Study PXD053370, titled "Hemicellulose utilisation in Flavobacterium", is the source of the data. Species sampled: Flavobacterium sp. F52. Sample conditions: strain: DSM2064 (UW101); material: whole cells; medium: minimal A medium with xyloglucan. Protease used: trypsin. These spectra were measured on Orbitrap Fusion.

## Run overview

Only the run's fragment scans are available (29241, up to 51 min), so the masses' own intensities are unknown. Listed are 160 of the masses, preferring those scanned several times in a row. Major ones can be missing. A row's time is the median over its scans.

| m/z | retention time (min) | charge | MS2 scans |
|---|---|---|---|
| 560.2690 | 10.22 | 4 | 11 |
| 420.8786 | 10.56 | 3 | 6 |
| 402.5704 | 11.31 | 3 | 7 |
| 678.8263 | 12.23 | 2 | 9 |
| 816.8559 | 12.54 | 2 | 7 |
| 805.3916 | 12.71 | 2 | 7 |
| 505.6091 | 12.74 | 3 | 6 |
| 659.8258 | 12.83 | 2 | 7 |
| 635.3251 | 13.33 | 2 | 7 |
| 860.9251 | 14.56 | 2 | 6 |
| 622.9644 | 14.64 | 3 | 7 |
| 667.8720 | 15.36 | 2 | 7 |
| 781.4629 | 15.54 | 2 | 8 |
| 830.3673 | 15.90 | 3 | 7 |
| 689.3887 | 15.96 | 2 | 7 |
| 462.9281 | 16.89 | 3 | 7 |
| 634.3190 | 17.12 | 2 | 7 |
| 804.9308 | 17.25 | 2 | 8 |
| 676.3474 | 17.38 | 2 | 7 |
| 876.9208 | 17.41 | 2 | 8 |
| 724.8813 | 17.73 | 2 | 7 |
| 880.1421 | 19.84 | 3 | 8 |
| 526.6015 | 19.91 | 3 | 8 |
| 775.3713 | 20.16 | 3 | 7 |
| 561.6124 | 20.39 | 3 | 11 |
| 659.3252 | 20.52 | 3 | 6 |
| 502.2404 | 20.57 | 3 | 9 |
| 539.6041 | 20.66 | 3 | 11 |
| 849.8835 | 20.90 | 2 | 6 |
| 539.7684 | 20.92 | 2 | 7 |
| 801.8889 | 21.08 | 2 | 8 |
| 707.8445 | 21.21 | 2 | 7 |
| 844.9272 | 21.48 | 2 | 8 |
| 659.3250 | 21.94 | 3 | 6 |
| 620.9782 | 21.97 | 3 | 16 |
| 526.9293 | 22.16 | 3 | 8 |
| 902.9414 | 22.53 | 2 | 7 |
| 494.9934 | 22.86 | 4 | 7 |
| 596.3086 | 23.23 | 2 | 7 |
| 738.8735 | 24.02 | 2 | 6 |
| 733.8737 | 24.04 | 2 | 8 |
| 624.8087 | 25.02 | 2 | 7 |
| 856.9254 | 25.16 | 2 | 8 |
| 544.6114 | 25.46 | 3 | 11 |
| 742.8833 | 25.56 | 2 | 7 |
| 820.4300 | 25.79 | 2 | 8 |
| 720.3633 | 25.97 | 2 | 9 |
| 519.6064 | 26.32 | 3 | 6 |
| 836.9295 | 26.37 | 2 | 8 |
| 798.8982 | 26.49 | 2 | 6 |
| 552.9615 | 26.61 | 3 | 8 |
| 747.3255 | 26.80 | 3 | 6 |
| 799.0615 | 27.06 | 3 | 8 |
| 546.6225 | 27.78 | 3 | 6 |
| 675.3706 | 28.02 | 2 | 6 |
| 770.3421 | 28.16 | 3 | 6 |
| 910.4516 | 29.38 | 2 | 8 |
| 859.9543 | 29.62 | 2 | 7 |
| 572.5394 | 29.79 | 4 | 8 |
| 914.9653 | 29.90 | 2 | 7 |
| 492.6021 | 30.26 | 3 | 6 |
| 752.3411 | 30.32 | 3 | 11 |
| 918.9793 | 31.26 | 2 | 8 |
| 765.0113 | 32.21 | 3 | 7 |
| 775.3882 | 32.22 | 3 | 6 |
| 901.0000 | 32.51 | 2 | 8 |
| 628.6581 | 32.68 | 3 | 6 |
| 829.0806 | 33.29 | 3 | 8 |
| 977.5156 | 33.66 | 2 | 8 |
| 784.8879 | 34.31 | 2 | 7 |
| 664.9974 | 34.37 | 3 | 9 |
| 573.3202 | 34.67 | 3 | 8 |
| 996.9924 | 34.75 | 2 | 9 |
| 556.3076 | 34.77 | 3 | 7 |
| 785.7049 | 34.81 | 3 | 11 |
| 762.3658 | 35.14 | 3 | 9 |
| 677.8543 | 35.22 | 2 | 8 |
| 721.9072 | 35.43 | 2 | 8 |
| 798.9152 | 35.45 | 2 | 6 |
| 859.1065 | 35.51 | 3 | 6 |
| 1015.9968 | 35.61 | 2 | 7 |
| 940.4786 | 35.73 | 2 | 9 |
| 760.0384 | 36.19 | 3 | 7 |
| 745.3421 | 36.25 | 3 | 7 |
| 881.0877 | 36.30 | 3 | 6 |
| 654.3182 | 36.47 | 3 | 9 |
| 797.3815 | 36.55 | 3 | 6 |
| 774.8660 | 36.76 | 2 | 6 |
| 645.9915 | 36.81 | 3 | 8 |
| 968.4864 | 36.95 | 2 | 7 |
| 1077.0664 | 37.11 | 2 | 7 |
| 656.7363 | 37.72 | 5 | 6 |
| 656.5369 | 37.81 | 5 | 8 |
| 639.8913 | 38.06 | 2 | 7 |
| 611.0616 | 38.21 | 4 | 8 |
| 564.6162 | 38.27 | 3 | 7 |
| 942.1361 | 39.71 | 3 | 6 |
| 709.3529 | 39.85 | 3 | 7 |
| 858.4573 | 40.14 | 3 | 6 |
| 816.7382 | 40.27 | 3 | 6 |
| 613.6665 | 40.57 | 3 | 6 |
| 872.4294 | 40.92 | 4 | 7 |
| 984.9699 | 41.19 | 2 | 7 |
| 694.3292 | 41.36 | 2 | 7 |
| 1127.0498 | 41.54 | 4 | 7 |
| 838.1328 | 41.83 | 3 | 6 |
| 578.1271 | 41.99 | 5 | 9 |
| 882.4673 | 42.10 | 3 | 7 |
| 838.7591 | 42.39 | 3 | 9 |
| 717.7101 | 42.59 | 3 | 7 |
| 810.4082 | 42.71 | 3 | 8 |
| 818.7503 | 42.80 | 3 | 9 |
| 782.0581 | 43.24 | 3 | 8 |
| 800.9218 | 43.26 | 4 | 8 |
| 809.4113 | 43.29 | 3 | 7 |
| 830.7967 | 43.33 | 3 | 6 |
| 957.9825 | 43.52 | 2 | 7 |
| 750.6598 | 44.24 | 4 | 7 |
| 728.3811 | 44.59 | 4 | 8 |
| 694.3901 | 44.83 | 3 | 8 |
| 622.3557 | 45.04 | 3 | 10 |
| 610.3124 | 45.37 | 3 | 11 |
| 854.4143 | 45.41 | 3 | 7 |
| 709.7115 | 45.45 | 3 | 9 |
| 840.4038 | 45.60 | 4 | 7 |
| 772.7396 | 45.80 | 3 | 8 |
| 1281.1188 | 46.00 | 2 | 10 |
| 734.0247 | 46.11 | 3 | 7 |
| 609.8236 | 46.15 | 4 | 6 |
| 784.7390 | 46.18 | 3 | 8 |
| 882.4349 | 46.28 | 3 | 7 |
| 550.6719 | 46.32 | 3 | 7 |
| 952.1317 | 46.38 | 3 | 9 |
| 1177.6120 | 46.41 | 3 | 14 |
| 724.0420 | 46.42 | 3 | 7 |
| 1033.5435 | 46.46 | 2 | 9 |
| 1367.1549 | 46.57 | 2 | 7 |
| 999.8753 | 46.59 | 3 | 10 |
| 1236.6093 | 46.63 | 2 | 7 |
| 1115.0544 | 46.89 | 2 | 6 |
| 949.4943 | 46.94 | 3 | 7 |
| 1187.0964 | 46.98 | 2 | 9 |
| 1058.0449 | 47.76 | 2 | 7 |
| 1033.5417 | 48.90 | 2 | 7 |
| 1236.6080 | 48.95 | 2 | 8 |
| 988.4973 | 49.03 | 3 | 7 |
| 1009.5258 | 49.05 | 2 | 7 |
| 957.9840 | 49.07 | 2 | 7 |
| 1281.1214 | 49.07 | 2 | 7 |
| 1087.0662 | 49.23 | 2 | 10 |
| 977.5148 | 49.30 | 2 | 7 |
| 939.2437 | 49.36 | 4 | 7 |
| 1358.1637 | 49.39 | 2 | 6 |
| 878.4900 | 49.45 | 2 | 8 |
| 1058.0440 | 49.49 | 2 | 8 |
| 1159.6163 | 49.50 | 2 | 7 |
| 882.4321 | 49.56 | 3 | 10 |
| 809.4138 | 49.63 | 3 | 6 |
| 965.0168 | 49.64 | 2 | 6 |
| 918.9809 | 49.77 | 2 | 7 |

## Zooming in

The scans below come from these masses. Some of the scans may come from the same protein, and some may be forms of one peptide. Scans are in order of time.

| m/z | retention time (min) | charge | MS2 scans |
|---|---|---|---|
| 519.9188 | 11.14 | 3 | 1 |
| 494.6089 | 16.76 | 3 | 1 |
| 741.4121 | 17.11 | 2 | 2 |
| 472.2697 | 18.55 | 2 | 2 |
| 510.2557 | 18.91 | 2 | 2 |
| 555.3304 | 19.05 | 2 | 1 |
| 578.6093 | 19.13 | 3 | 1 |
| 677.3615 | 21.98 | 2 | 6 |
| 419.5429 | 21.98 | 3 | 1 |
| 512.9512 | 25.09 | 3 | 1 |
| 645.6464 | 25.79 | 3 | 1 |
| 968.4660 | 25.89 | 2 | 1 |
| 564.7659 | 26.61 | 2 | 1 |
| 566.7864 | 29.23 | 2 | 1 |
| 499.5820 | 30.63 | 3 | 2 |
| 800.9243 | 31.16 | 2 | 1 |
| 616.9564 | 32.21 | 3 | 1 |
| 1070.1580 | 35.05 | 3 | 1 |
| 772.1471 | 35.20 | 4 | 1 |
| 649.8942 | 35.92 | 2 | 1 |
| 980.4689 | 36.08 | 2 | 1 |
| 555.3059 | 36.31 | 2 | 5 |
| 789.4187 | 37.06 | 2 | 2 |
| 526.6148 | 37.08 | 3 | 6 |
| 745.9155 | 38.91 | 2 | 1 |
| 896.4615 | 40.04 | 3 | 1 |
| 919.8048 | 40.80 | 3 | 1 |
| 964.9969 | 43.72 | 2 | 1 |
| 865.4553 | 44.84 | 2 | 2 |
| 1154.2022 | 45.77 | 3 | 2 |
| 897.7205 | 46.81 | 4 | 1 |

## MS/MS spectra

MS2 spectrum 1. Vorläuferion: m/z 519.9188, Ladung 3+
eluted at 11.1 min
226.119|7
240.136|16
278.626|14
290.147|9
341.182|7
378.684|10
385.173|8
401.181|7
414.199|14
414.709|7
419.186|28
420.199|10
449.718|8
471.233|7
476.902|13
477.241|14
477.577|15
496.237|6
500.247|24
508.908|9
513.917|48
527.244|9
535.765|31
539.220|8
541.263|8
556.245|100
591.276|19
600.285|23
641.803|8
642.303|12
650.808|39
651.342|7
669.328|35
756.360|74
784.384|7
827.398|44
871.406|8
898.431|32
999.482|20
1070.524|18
Peptide: EKTEATAASIHEDR (prob. 99%)
What each peak is:
240.136: b2-H2O
278.626: y4(2+)
290.147: y2
341.182: b3-H2O
378.684: y6(2+)
401.181: y3-H2O
414.199: y7(2+)
419.186: y3
449.718: y8(2+)
476.902: y13(3+)
477.241: y13(3+) isotope
477.577: y13(3+) 2nd isotope
500.247: y9(2+)
513.917: precursor-H2O(3+)
535.765: y10(2+)
539.220: y4-NH3
541.263: b5-H2O
556.245: y4
591.276: y11-H2O(2+)
600.285: y11(2+)
641.803: y12-H2O(2+)
642.303: b6-H2O
650.808: y12(2+)
669.328: y5
756.360: y6
784.384: b8-H2O
827.398: y7
871.406: b9-H2O
898.431: y8
999.482: y9
1070.524: y10

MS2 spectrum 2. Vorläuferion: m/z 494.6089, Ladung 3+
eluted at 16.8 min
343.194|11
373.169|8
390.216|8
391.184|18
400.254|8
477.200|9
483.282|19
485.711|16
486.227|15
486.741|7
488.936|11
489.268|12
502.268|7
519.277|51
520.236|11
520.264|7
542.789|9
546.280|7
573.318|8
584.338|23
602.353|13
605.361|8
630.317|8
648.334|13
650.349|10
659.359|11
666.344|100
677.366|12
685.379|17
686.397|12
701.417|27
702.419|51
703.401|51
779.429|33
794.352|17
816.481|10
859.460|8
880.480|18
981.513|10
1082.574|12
Peptide: KATVTTTIFKEDK (prob. 99%)
Source protein: Beta-galactosidase (SAMN02927916_1096, A0ABY0LCZ1, Flavobacterium anhuiense)
What each peak is:
343.194: b7-H2O(2+)
373.169: y3-H2O
390.216: y6(2+)
391.184: y3
400.254: b4
488.936: precursor-NH3(3+)
489.268: precursor-NH3(3+) isotope
519.277: y4
520.236: internal FKED
584.338: b6-H2O
602.353: b6
648.334: y5-H2O
659.359: b12-H2O(2+)
666.344: y5
677.366: y12(2+)
685.379: b7-H2O
703.401: b7
779.429: y6
816.481: b8
880.480: y7
981.513: y8
1082.574: y9

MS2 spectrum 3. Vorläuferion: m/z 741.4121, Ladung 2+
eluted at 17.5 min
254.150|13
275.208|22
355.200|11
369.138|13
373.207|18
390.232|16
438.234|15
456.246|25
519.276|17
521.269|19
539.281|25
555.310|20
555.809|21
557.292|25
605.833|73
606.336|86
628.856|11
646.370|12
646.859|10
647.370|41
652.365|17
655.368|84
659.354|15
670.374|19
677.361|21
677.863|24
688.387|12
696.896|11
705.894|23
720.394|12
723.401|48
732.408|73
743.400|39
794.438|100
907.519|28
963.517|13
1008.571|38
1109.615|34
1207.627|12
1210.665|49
Peptide: ATVTTTIFKEDKK (prob. 99%)
Source protein: Beta-galactosidase (SAMN02927916_1096, A0ABY0LCZ1, Flavobacterium anhuiense)
What each peak is:
254.150: b3-H2O
275.208: y2
355.200: b4-H2O
373.207: b4
390.232: y3
456.246: b5-H2O
519.276: y4
555.310: y9(2+)
555.809: y9(2+) isotope
557.292: b6-H2O
605.833: y10(2+)
606.336: y10(2+) isotope
646.370: y11-H2O(2+)
646.859: y11-NH3(2+)
647.370: y5
655.368: y11(2+)
659.354: b12-H2O(2+)
670.374: b7-H2O
688.387: b7
696.896: y12-H2O(2+)
705.894: y12(2+)
732.408: precursor-H2O(2+)
794.438: y6
907.519: y7
1008.571: y8
1109.615: y9
1207.627: b11
1210.665: y10

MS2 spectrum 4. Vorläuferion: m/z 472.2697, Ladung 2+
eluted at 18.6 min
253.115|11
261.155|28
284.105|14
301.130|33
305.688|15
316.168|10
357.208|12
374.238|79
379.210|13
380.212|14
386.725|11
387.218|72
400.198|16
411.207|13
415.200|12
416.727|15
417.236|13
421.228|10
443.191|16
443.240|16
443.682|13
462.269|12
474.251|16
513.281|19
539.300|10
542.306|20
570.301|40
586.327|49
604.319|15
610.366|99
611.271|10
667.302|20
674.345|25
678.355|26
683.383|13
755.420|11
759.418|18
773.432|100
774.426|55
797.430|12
Peptide: GIYHVLGGK (prob. 95%)
Source protein: Recombination protein RecR (recR, A0ABY0LZP2, Flavobacterium anhuiense)
What each peak is:
261.155: y3
301.130: internal YH
305.688: y6(2+)
316.168: b3-H2O
357.208: y4-NH3
374.238: y4
387.218: y7(2+)
400.198: internal YHV
513.281: internal IYHV
542.306: a5
570.301: b5
610.366: y6
683.383: b6
773.432: y7
797.430: b8

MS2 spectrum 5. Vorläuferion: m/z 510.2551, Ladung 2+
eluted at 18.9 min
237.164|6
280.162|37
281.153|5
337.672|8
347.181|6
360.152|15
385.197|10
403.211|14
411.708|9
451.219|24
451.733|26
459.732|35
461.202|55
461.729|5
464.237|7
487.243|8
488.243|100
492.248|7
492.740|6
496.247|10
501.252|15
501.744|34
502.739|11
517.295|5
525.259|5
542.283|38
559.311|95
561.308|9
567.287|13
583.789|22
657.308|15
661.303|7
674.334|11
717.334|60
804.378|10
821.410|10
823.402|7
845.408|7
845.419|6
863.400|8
Peptide: TPFDPMRR (prob. 99%)
What each peak is:
280.162: y4(2+)
337.672: y5(2+)
360.152: internal PFD
385.197: internal PMR
451.219: y7-NH3(2+)
459.732: y7(2+)
461.202: b4
501.252: precursor-H2O(2+)
501.744: precursor-NH3(2+)
542.283: y4-NH3
559.311: y4
657.308: y5-NH3
674.334: y5
804.378: y6-NH3
821.410: y6
845.408: b7

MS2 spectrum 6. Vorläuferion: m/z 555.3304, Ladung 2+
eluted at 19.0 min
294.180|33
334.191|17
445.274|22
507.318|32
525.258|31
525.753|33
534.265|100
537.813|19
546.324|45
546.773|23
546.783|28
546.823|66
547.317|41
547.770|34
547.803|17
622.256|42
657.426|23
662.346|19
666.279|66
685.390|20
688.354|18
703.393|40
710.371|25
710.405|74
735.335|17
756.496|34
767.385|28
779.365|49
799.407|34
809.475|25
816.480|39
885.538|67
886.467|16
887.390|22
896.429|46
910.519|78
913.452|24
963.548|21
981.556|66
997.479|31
Against scan 2, this peptide measures about 372.16 Da lighter. Recurring here: that scan's b7 and b8. Moved by the same mass: that scan's y5 to 294.180 (y2 here), y9 to 710.405 (y6 here).
Peptide: KATVTTTIFK (prob. 99%)
Source protein: Beta-galactosidase (SAMN02927916_1096, A0ABY0LCZ1, Flavobacterium anhuiense)
What each peak is:
294.180: y2
546.324: precursor-H2O(2+)
685.390: b7-H2O
703.393: b7
710.405: y6
809.475: y7
816.480: b8
910.519: y8
963.548: b9
981.556: y9

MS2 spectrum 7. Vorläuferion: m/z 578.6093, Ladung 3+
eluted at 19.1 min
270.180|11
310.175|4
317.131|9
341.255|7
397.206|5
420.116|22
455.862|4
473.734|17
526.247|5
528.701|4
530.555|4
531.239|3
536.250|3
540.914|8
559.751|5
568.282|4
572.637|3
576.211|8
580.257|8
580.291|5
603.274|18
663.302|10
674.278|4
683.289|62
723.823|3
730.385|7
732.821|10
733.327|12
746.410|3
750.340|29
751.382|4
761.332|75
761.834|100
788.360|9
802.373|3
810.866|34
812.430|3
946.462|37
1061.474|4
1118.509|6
Peptide: IVGVC(+57.02)SGDPVSHESYK (prob. 99%)
Source protein: Beta-galactosidase (SAMN02927916_1096, A0ABY0LCZ1, Flavobacterium anhuiense)
What each peak is:
270.180: b3
310.175: y2
397.206: y3
420.116: internal C(+57.02)SGD
473.734: y8(2+)
526.247: y4
531.239: y9(2+)
540.914: y15(3+)
559.751: y10(2+)
603.274: y11(2+)
663.302: y5
674.278: y12-H2O(2+)
683.289: y12(2+)
723.823: y13-H2O(2+)
732.821: y13(2+)
733.327: y13(2+) isotope
750.340: y6
761.332: y14(2+)
761.834: y14(2+) isotope
788.360: b8
810.866: y15(2+)
946.462: y8
1061.474: y9
1118.509: y10

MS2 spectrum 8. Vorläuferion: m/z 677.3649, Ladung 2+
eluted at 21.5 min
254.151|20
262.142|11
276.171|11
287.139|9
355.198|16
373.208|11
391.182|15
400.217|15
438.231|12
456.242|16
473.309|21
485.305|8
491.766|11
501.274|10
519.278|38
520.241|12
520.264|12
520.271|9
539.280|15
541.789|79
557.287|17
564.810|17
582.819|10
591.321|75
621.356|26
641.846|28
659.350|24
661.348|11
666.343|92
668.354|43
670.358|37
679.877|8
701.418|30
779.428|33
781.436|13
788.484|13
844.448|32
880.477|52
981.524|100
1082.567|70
Against scan 2, this peptide measures about 128.09 Da lighter. Recurring here: that scan's y3, y4, y5, y6, y7, y8 and y9.
Peptide: ATVTTTIFKEDK (prob. 99%)
Source protein: Beta-galactosidase (SAMN02927916_1096, A0ABY0LCZ1, Flavobacterium anhuiense)
What each peak is:
254.151: b3-H2O
262.142: y2
276.171: internal FK
355.198: b4-H2O
373.208: b4
391.182: y3
456.242: b5-H2O
519.278: y4
520.241: internal FKED
541.789: y9(2+)
557.287: b6-H2O
591.321: y10(2+)
641.846: y11(2+)
666.343: y5
668.354: precursor-H2O(2+)
779.428: y6
880.477: y7
981.524: y8
1082.567: y9

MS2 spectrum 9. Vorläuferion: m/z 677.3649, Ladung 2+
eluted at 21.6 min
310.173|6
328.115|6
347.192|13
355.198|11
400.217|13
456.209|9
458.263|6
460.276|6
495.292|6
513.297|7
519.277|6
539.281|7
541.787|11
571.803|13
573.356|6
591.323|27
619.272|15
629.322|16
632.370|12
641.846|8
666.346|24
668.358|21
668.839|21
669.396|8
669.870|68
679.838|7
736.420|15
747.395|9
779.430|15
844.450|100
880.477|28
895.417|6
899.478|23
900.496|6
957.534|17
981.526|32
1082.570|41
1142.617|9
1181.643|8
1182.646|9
The same precursor as scan 8 and at about the same time. Shared peaks include that scan's y5, y6, y7, y8, y9, y9(2+), y10(2+) and y11(2+).
Peptide: ATVTTTIFKEDK (prob. 99%)
Source protein: Beta-galactosidase (SAMN02927916_1096, A0ABY0LCZ1, Flavobacterium anhuiense)
What each peak is:
355.198: b4-H2O
519.277: y4
541.787: y9(2+)
591.323: y10(2+)
641.846: y11(2+)
666.346: y5
668.358: precursor-H2O(2+)
779.430: y6
880.477: y7
981.526: y8
1082.570: y9
1181.643: y10
1182.646: y10 isotope

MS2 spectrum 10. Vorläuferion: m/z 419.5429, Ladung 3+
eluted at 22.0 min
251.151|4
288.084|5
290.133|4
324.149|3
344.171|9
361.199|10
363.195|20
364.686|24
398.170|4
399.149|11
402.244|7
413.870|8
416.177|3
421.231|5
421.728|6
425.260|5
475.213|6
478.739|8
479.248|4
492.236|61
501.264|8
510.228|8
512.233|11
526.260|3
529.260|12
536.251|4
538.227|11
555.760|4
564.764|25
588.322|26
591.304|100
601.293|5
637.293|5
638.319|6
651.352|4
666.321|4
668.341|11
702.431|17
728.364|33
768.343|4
Peptide: KGDDLHVMWR (prob. 99%)
Source protein: Beta-galactosidase (SAMN02927916_1096, A0ABY0LCZ1, Flavobacterium anhuiense)
What each peak is:
251.151: internal LH
288.084: internal GDD
344.171: y2-NH3
361.199: y2
364.686: y5(2+)
398.170: b4-H2O
399.149: b4-NH3
413.870: precursor-NH3(3+)
416.177: b4
421.231: y6(2+)
475.213: y3-NH3
478.739: y7(2+)
492.236: y3
501.264: a5
512.233: b5-NH3
529.260: b5
536.251: y8(2+)
555.760: y9-H2O(2+)
564.764: y9(2+)
591.304: y4
666.321: b6
728.364: y5

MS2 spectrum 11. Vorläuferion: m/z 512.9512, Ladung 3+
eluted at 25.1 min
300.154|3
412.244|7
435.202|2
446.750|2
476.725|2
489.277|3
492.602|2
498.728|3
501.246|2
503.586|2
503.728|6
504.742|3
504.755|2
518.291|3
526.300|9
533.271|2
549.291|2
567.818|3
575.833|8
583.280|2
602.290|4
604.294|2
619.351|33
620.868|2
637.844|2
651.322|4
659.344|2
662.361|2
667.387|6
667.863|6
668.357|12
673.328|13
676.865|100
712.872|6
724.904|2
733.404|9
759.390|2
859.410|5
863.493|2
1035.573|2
Peptide: AIDSVIDRHEILR (prob. 99%)
What each peak is:
300.154: b3
412.244: y6(2+)
526.300: y8(2+)
575.833: y9(2+)
619.351: y10(2+)
667.387: y5
667.863: y11-H2O(2+)
668.357: y11-NH3(2+)
676.865: y11(2+)
724.904: y12-NH3(2+)
733.404: y12(2+)

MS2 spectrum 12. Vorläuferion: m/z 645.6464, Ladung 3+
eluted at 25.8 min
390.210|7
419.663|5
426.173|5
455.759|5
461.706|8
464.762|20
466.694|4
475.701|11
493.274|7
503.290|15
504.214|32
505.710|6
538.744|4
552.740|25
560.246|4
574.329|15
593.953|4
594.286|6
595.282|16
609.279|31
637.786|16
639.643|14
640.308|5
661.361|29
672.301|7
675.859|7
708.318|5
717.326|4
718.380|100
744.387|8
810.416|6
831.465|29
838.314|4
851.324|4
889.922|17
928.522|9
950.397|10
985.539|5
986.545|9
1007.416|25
Peptide: GVC(+57.02)MHHDLGPLGSAINTR (prob. 99%)
Source protein: Beta-galactosidase (SAMN02927916_1096, A0ABY0LCZ1, Flavobacterium anhuiense)
What each peak is:
390.210: y3
455.759: y9-H2O(2+)
464.762: y9(2+)
466.694: b8-H2O(2+)
475.701: b8(2+)
493.274: y10(2+)
503.290: y4
504.214: b9(2+)
552.740: b10(2+)
574.329: y5
609.279: b11(2+)
637.786: b12(2+)
639.643: precursor-H2O(3+)
661.361: y6
672.301: b13-H2O(2+)
675.859: y13(2+)
718.380: y7
744.387: y14(2+)
831.465: y8
889.922: y16(2+)
928.522: y9
950.397: b8
985.539: y10
1007.416: b9

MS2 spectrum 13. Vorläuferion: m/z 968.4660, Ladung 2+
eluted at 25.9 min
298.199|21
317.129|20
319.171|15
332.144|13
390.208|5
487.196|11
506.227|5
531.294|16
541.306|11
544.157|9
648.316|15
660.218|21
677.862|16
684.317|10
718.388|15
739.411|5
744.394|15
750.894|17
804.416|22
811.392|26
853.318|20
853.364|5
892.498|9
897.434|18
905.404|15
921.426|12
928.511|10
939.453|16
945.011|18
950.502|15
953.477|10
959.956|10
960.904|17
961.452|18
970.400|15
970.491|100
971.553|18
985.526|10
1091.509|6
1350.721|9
Peptide: GVC(+57.02)MHHDLGPLGSAINTR isolated at M+1 (prob. 80%)
Source protein: Beta-galactosidase (SAMN02927916_1096, A0ABY0LCZ1, Flavobacterium anhuiense), if the peptide is right
What each peak is:
317.129: b3
390.208: y3
541.306: y11-NH3(2+)
718.388: y7
744.394: y14(2+)
928.511: y9
939.453: y17(2+)
985.526: y10
1350.721: y13

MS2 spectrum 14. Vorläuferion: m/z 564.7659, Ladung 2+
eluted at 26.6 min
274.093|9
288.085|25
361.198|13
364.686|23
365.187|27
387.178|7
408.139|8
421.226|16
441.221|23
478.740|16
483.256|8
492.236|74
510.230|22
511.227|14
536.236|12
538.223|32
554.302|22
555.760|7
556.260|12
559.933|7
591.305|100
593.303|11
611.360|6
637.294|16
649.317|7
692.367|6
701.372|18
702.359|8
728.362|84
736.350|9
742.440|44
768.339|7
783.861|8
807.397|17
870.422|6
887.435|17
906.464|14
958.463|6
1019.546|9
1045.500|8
Relative to scan 10, this peptide measures about 128.09 Da lighter. The peaks in common include scan 10's y2, y3, y4, y5, y5(2+), y6(2+) and y7(2+). Moved by the same mass: that scan's b4 to 288.085 (b3 here), b6 to 538.223 (b5 here).
Peptide: GDDLHVMWR (prob. 99%)
Source protein: Beta-galactosidase (SAMN02927916_1096, A0ABY0LCZ1, Flavobacterium anhuiense)
What each peak is:
288.085: b3
361.198: y2
364.686: y5(2+)
421.226: y6(2+)
478.740: y7(2+)
492.236: y3
510.230: a5
538.223: b5
555.760: precursor-H2O(2+)
591.305: y4
637.294: b6
728.362: y5
768.339: b7
Likely co-fragmented peptide: KYEDISAGEFLHER/3 at m/z 565.28, with y3 441.221, b4 536.236, y4 554.302, b5 649.317, y5 701.372, b6 736.350, y7 887.435, y9 1045.500

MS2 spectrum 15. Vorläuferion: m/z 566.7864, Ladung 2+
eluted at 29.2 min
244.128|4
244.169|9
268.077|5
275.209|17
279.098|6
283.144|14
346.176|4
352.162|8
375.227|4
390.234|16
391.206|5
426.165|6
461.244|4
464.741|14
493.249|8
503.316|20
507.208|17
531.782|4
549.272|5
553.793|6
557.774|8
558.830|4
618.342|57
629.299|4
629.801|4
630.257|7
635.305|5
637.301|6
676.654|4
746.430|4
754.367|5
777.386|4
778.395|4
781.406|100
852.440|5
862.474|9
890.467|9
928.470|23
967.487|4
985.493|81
Peptide: FGFYDLDKK (prob. 99%)
What each peak is:
244.128: internal DK
275.209: y2
279.098: internal YD
352.162: b3
390.234: y3
391.206: y6(2+)
426.165: internal FYD
464.741: y7(2+)
493.249: y8(2+)
503.316: y4
507.208: internal YDLD
557.774: precursor-H2O(2+)
618.342: y5
630.257: b5
781.406: y6
928.470: y7
967.487: y8-H2O
985.493: y8

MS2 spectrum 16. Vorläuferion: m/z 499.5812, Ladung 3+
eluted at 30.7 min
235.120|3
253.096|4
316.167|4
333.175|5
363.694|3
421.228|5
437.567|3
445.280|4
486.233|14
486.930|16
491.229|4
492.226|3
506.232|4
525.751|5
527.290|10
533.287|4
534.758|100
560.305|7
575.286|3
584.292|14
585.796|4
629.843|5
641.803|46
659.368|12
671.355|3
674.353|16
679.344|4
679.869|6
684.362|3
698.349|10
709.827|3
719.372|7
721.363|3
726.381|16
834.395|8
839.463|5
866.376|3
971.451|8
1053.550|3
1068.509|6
Peptide: TLDVPHDWSIEGK (prob. 99%)
Source protein: Beta-galactosidase (SAMN02927916_1096, A0ABY0LCZ1, Flavobacterium anhuiense)
What each peak is:
235.120: internal PH
333.175: y3
486.233: y8(2+)
525.751: y9-H2O(2+)
533.287: y5
534.758: y9(2+)
575.286: y10-H2O(2+)
584.292: y10(2+)
641.803: y11(2+)
698.349: y12(2+)
719.372: y6
834.395: y7
971.451: y8
1068.509: y9

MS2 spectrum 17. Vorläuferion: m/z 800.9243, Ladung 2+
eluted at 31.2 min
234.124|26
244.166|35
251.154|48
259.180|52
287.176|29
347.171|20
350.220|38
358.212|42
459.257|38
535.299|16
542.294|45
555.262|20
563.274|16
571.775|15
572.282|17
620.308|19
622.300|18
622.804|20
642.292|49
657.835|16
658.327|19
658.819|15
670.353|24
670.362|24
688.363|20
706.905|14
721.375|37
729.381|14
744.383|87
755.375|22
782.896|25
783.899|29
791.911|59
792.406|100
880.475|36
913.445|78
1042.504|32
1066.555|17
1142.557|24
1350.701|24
Peptide: LHVGQWGTYITTPK (prob. 99%)
Source protein: Beta-galactosidase (SAMN02927916_1096, A0ABY0LCZ1, Flavobacterium anhuiense)
What each peak is:
244.166: y2
251.154: b2
350.220: b3
535.299: b5
620.308: b11-NH3(2+)
670.353: b12-H2O(2+)
721.375: b6
744.383: y13(2+)
791.911: precursor-H2O(2+)
792.406: precursor-NH3(2+)
880.475: y8
1042.504: b9
1066.555: y9
1350.701: y12

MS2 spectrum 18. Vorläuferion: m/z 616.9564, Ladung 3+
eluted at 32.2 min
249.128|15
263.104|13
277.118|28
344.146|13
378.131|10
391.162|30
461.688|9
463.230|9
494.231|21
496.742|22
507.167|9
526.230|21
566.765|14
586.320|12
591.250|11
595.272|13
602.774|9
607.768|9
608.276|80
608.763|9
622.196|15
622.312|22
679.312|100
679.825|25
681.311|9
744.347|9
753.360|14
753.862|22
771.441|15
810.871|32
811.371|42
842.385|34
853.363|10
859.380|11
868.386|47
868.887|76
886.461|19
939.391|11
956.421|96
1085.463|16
Peptide: IDDFDEDLDGKYYIK (prob. 99%)
Source protein: DUF2805 domain containing protein (NU08_3707, A0A444VVG5, Flavobacterium anhuiense)
What each peak is:
344.146: b3
378.131: internal DDF
507.167: internal DFDE
586.320: y4
622.312: y10(2+)
679.825: y11(2+)
744.347: y12-H2O(2+)
753.360: y12(2+)
753.862: y12(2+) isotope
771.441: y6
810.871: y13(2+)
811.371: y13(2+) isotope
859.380: y14-H2O(2+)
868.386: y14(2+)
868.887: y14(2+) isotope
886.461: y7

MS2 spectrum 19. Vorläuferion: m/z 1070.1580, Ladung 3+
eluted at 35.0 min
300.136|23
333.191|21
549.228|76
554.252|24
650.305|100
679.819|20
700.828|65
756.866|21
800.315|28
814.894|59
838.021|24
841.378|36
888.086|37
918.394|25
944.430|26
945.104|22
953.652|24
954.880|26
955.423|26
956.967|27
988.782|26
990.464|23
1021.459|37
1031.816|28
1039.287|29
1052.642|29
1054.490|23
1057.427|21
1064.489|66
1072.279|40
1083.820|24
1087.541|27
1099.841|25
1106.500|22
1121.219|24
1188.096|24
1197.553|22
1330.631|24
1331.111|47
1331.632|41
Peptide: FTEGNPGNTVSAYDQVQTPWGSTHEATWK (prob. 60%)
Source protein: Beta-galactosidase (SAMN02927916_1096, A0ABY0LCZ1, Flavobacterium anhuiense), if the peptide is right
What each peak is:
333.191: y2
549.228: b5
650.305: y11(2+)
700.828: y12(2+)
800.315: b8-NH3
918.394: b9
944.430: y26(3+)
1064.489: precursor-NH3(3+)
1330.631: y24(2+)

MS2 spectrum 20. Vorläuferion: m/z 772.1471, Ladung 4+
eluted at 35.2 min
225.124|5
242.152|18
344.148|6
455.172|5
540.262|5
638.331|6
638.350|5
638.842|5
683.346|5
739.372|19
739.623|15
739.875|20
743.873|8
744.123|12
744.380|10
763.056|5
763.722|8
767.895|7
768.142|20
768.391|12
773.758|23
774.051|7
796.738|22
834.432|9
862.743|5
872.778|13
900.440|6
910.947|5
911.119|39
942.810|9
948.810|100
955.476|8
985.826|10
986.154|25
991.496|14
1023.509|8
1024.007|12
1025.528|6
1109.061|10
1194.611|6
Peptide: IQLDDITAGIHNNYELHLEQVEQHKK (prob. 90%)
What each peak is:
225.124: b2-NH3
242.152: b2
638.350: y10(2+)
739.372: y18(3+)
743.873: y25(4+)
744.123: y25(4+) isotope
744.380: y25(4+) 2nd isotope
763.056: y19(3+)
767.895: precursor-NH3(4+)
768.142: precursor-NH3(4+) isotope
768.391: precursor-NH3(4+) 2nd isotope
796.738: y20(3+)
834.432: y21(3+)
872.778: y22(3+)
911.119: y23(3+)
948.810: y24(3+)
991.496: y25(3+)
1023.509: y16(2+)
1024.007: y16(2+) isotope
1025.528: y8
1194.611: y20(2+)

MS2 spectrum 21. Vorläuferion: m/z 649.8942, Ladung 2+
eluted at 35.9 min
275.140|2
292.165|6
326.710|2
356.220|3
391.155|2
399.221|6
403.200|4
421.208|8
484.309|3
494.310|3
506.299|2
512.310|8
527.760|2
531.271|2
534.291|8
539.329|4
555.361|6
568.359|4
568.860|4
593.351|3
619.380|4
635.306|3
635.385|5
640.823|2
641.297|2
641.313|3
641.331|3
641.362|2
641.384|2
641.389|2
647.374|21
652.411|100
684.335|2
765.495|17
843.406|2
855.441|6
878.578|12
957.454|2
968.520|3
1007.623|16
Peptide: YKELLPPGIRI (prob. 99%)
Source protein: N-acetyltransferase domain-containing protein (BB050_02401, A0A1G5JIS6, Flavobacterium anhuiense)
What each peak is:
275.140: b2-NH3
292.165: b2
326.710: y6(2+)
356.220: internal ELL
403.200: b3-H2O
421.208: b3
484.309: internal KELL
506.299: b9(2+)
534.291: b4
555.361: y5
568.359: y10(2+)
568.860: y10(2+) isotope
619.380: a5
635.385: y6-NH3
641.384: precursor-NH3(2+)
647.374: b5
652.411: y6
765.495: y7
878.578: y8
1007.623: y9

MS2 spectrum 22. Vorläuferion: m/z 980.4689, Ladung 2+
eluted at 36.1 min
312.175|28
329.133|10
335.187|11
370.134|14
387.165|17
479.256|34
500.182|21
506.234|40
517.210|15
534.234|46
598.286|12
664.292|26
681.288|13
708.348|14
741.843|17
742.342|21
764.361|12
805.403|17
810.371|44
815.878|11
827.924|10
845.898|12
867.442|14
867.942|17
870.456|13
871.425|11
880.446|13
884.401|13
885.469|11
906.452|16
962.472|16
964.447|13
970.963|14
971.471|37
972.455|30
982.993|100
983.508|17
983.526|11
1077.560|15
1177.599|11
Peptide: not identified
Part of the spectrum fits: SNQGFFTTGLTDGANITSK/2 at m/z 979.97, with b4 387.165, b5 534.234, y8 805.403, y9 906.452, y12 1177.599

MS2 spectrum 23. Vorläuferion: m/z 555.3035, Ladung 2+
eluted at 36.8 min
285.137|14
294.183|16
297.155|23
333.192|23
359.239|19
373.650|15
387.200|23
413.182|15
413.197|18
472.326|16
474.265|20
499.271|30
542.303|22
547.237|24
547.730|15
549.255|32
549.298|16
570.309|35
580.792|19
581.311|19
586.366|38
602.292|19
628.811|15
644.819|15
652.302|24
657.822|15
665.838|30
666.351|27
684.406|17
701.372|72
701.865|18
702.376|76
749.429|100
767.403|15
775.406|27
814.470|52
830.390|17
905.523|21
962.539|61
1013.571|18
Peptide: FGGVYNILAR (prob. 90%)
What each peak is:
359.239: y3
472.326: y4
586.366: y5
749.429: y6
905.523: y8
962.539: y9

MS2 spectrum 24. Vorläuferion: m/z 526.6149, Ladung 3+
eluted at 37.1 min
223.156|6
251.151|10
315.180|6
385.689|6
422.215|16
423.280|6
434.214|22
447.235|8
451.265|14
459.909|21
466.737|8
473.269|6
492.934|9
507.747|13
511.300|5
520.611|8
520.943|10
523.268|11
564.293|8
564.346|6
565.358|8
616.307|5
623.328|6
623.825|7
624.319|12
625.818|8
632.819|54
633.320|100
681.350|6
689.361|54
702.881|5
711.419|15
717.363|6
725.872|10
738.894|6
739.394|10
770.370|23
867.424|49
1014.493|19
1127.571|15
Peptide: TVLHIFPHWNWK (prob. 99%)
Source protein: Beta-galactosidase (SAMN02927916_1096, A0ABY0LCZ1, Flavobacterium anhuiense)
What each peak is:
223.156: internal LH-CO
251.151: internal LH
315.180: y2-H2O
385.689: y5(2+)
422.215: y9(3+)
434.214: y6(2+)
447.235: y3
451.265: b4
459.909: y10(3+)
473.269: b8(2+)
492.934: y11(3+)
507.747: y7(2+)
511.300: internal LHIF
520.611: precursor-H2O(3+)
520.943: precursor-NH3(3+)
564.293: y8(2+)
564.346: b5
623.328: b10(2+)
623.825: b10(2+) isotope
632.819: y9(2+)
633.320: y4
689.361: y10(2+)
711.419: b6
738.894: y11(2+)
770.370: y5
867.424: y6
1014.493: y7
1127.571: y8

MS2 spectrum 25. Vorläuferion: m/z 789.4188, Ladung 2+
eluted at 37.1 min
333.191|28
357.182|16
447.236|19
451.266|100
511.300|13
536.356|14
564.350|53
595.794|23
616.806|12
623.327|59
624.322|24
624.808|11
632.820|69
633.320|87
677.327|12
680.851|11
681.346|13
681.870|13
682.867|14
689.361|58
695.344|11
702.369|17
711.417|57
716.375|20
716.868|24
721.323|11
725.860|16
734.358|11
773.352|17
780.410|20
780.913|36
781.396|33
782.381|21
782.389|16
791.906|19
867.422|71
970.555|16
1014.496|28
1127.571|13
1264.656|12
The same neutral mass as scan 24, at another charge and at about the same time. The peaks in common include scan 24's b10(2+), y3, y4, y6, y7, y8, y9(2+) and y10(2+).
Peptide: TVLHIFPHWNWK (prob. 99%)
Source protein: Beta-galactosidase (SAMN02927916_1096, A0ABY0LCZ1, Flavobacterium anhuiense)
What each peak is:
333.191: y2
447.236: y3
451.266: b4
511.300: internal LHIF
536.356: a5
564.350: b5
623.327: b10(2+)
632.820: y9(2+)
633.320: y4
680.851: y10-NH3(2+)
681.346: y10-NH3(2+) isotope
689.361: y10(2+)
711.417: b6
716.375: b11(2+)
721.323: internal PHWNW
780.410: precursor-H2O(2+)
780.913: precursor-NH3(2+)
867.422: y6
1014.496: y7
1127.571: y8
1264.656: y9

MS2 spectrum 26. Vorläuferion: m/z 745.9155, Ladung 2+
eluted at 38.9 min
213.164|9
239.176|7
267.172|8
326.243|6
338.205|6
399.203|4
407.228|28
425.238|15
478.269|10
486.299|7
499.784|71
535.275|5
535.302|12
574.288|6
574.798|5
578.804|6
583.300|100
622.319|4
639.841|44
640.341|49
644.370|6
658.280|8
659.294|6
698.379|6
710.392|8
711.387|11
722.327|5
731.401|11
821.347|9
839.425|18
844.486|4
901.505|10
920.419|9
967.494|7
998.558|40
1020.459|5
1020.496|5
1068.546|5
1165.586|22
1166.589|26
Peptide: LVLPTQEAMYVVK (prob. 99%)
What each peak is:
213.164: b2
326.243: b3
574.288: y10-H2O(2+)
583.300: y10(2+)
622.319: y5-NH3
639.841: y11(2+)
640.341: y11(2+) isotope
710.392: y6
839.425: y7
967.494: y8
1068.546: y9
1165.586: y10
1166.589: y10 isotope

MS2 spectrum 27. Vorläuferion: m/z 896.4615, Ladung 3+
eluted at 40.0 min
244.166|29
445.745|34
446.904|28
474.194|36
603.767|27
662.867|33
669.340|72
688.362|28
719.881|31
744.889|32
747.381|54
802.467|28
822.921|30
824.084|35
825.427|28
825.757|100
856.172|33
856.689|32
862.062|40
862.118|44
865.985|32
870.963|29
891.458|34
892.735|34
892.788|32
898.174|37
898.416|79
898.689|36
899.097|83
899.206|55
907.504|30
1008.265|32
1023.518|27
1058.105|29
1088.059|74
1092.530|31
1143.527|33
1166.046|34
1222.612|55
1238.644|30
Peptide: NVWIETTDKLHVGQWGTYITTPK (prob. 30%) or NVWLETTDKLHVGQWGTYITTPK (prob. 30%)
Mass alone cannot separate the I and L versions.
Source protein: Beta-galactosidase (SAMN02927916_1096, A0ABY0LCZ1, Flavobacterium anhuiense), if the peptide is right
What each peak is for the first candidate:
244.166: y2
669.340: b11(2+)
747.381: b13(2+)
825.427: y21(3+)
1023.518: y18(2+)
1088.059: y19(2+)
1222.612: b21(2+)

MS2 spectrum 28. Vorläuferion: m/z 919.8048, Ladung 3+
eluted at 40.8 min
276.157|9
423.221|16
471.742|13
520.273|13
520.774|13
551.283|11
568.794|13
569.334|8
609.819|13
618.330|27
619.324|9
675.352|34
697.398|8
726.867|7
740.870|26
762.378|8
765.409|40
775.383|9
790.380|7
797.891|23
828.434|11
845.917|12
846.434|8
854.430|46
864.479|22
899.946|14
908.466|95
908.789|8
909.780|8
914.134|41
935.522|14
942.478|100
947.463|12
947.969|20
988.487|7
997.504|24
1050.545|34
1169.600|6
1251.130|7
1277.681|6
Peptide: TRPLTAGMNPPVNMNIDAVTLQFEK (prob. 99%)
Source protein: Beta-galactosidase (SAMN02927916_1096, A0ABY0LCZ1, Flavobacterium anhuiense)
What each peak is:
276.157: y2
423.221: y3
471.742: b9(2+)
520.273: b10(2+)
520.774: b10(2+) isotope
551.283: y4
568.794: b11(2+)
569.334: b5
609.819: b12-NH3(2+)
618.330: b12(2+)
675.352: b13(2+)
697.398: b7
740.870: b14(2+)
765.409: y6
797.891: b15(2+)
828.434: b8
845.917: b16-NH3(2+)
854.430: b16(2+)
864.479: y7
899.946: y16-NH3(2+)
908.466: y16(2+)
914.134: precursor-NH3(3+)
935.522: y8
942.478: b9
947.463: b18(2+)
947.969: b18(2+) isotope
988.487: b19-NH3(2+)
1050.545: y9
1277.681: y11

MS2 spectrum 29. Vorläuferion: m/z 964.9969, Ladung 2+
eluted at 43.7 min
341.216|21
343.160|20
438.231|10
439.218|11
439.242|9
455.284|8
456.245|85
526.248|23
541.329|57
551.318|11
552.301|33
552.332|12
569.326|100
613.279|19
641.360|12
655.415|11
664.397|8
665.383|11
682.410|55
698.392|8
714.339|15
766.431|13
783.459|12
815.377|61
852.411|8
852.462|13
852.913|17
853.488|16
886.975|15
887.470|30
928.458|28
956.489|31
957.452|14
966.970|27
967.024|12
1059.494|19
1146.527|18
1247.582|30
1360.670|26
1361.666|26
Peptide: LLNDIITSMITTSSYEK (prob. 99%)
What each peak is:
341.216: b3
343.160: internal LND
438.231: b4-H2O
439.218: y3
456.245: b4
526.248: y4
541.329: a5
551.318: b5-H2O
552.301: b5-NH3
569.326: b5
613.279: y5
664.397: b6-H2O
665.383: b6-NH3
682.410: b6
714.339: y6
766.431: b7-NH3
783.459: b7
815.377: y7
928.458: y8
956.489: precursor-NH3(2+)
1059.494: y9
1146.527: y10
1247.582: y11
1360.670: y12
1361.666: y12 isotope

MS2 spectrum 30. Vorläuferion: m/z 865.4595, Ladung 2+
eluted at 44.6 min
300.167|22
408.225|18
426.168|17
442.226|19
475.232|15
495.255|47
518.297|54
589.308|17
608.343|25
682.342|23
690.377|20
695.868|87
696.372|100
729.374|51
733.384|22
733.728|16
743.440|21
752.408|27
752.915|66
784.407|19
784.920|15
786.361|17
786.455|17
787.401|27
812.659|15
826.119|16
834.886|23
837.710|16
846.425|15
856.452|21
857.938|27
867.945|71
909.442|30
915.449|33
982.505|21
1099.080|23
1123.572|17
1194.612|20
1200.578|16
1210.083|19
Peptide: EPLPVATIWDISFNK (prob. 99%)
What each peak is:
408.225: y3
495.255: y4
518.297: b5-H2O
608.343: y5
690.377: b7-H2O
695.868: y12(2+)
696.372: y12(2+) isotope
752.408: y13(2+)
856.452: precursor-H2O(2+)
909.442: y7
1123.572: y9
1194.612: y10

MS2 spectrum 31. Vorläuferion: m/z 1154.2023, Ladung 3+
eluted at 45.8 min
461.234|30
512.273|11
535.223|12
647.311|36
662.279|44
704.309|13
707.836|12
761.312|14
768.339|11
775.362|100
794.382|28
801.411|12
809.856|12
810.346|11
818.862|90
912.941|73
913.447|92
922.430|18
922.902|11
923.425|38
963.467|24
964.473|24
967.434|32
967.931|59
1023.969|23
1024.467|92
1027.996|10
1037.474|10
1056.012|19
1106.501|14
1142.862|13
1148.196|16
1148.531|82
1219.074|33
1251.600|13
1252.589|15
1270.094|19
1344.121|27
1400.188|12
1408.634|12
Peptide: FDAAEQIFNENAGQTPEALYNLTEFWNEAK (prob. 90%)
What each peak is:
461.234: y4
647.311: y5
662.279: b6
707.836: y11(2+)
775.362: b7
794.382: y6
912.941: y15(2+)
913.447: y15(2+) isotope
922.430: b8
923.425: y7
963.467: y16(2+)
1024.467: y8
1056.012: y18(2+)
1148.196: precursor-H2O(3+)
1251.600: y10
1270.094: y22(2+)

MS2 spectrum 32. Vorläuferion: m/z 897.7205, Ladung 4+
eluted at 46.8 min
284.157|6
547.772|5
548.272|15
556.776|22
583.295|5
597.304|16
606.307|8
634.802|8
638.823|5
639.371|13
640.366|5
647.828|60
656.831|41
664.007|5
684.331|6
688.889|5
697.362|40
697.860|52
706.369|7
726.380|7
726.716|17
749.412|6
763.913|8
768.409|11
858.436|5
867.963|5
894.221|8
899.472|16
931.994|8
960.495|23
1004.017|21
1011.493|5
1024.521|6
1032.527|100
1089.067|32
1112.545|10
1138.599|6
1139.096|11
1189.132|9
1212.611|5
Peptide: (+26.02)-KEEILEQDTVTVIGSGQSAAEVFFDLLQNRPK (prob. 30%)
What each peak is:
284.157: b2
547.772: b9-H2O(2+)
548.272: b9-NH3(2+)
556.776: b9(2+)
597.304: b10-H2O(2+)
606.307: b10(2+)
639.371: b5
647.828: b11-H2O(2+)
656.831: b11(2+)
688.889: y11(2+)
697.362: b12-H2O(2+)
697.860: b12-NH3(2+)
706.369: b12(2+)
726.380: y20(3+)
726.716: y20(3+) isotope
768.409: b6
867.963: y15(2+)
931.994: y16(2+)
960.495: y17(2+)
1004.017: y18(2+)
1011.493: b8
1032.527: y19(2+)
1089.067: y20(2+)
1112.545: b9
1138.599: y21(2+)
1139.096: y21(2+) isotope
1189.132: y22(2+)

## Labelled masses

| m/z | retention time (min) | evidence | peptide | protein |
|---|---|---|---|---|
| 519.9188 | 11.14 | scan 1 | EKTEATAASIHEDR | - |
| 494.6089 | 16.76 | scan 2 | KATVTTTIFKEDK | Beta-galactosidase (A0ABY0LCZ1) |
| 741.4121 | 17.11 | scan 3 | ATVTTTIFKEDKK | Beta-galactosidase (A0ABY0LCZ1) |
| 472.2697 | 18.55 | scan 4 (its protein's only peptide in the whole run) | GIYHVLGGK | recR (rests on one peptide) |
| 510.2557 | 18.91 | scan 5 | TPFDPMRR | - |
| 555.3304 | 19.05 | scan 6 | KATVTTTIFK | Beta-galactosidase (A0ABY0LCZ1) |
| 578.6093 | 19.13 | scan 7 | IVGVC(+57.02)SGDPVSHESYK | Beta-galactosidase (A0ABY0LCZ1) |
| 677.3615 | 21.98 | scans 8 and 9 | ATVTTTIFKEDK | Beta-galactosidase (A0ABY0LCZ1) |
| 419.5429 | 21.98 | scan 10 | KGDDLHVMWR | Beta-galactosidase (A0ABY0LCZ1) |
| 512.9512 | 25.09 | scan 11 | AIDSVIDRHEILR | - |
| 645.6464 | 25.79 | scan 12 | GVC(+57.02)MHHDLGPLGSAINTR | Beta-galactosidase (A0ABY0LCZ1) |
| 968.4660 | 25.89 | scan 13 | GVC(+57.02)MHHDLGPLGSAINTR isolated at M+1 (uncertain) | Beta-galactosidase (A0ABY0LCZ1), if the peptide is right |
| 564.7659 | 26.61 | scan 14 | GDDLHVMWR | Beta-galactosidase (A0ABY0LCZ1) |
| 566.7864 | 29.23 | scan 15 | FGFYDLDKK | - |
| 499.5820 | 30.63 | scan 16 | TLDVPHDWSIEGK | Beta-galactosidase (A0ABY0LCZ1) |
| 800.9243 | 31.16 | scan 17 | LHVGQWGTYITTPK | Beta-galactosidase (A0ABY0LCZ1) |
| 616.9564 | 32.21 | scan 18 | IDDFDEDLDGKYYIK | DUF2805 domain containing protein (A0A444VVG5) |
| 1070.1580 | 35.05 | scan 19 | FTEGNPGNTVSAYDQVQTPWGSTHEATWK (uncertain) | Beta-galactosidase (A0ABY0LCZ1), if the peptide is right |
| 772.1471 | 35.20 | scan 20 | IQLDDITAGIHNNYELHLEQVEQHKK | - |
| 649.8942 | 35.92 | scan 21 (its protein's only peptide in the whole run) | YKELLPPGIRI | N-acetyltransferase domain-containing protein (A0A1G5JIS6) (rests on one peptide) |
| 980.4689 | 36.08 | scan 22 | unassigned | - |
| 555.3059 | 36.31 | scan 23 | FGGVYNILAR | - |
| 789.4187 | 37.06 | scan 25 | TVLHIFPHWNWK | Beta-galactosidase (A0ABY0LCZ1) |
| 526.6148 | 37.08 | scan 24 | TVLHIFPHWNWK | Beta-galactosidase (A0ABY0LCZ1) |
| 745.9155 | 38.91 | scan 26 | LVLPTQEAMYVVK | - |
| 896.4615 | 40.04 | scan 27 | NVWIETTDKLHVGQWGTYITTPK (only a guess) | Beta-galactosidase (A0ABY0LCZ1), if the peptide is right |
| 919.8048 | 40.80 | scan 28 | TRPLTAGMNPPVNMNIDAVTLQFEK | Beta-galactosidase (A0ABY0LCZ1) |
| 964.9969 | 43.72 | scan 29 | LLNDIITSMITTSSYEK | - |
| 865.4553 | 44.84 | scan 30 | EPLPVATIWDISFNK | - |
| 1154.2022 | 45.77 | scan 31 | FDAAEQIFNENAGQTPEALYNLTEFWNEAK | - |
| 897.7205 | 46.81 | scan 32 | (+26.02)-KEEILEQDTVTVIGSGQSAAEVFFDLLQNRPK (only a guess) | - |

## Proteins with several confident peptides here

- Scans 2, 3, 6, 7, 8, 9, 10, 12, 14, 16, 17, 24, 25 and 28: 12 peptides of Beta-galactosidase (SAMN02927916_1096, A0ABY0LCZ1, Flavobacterium anhuiense). These scans cover residues 65-77, 192-205, 228-241, 323-340, 455-479, 637-648, 680-689 and 770-785 of its 828 residues. Scans 13, 19 and 27 may belong here too.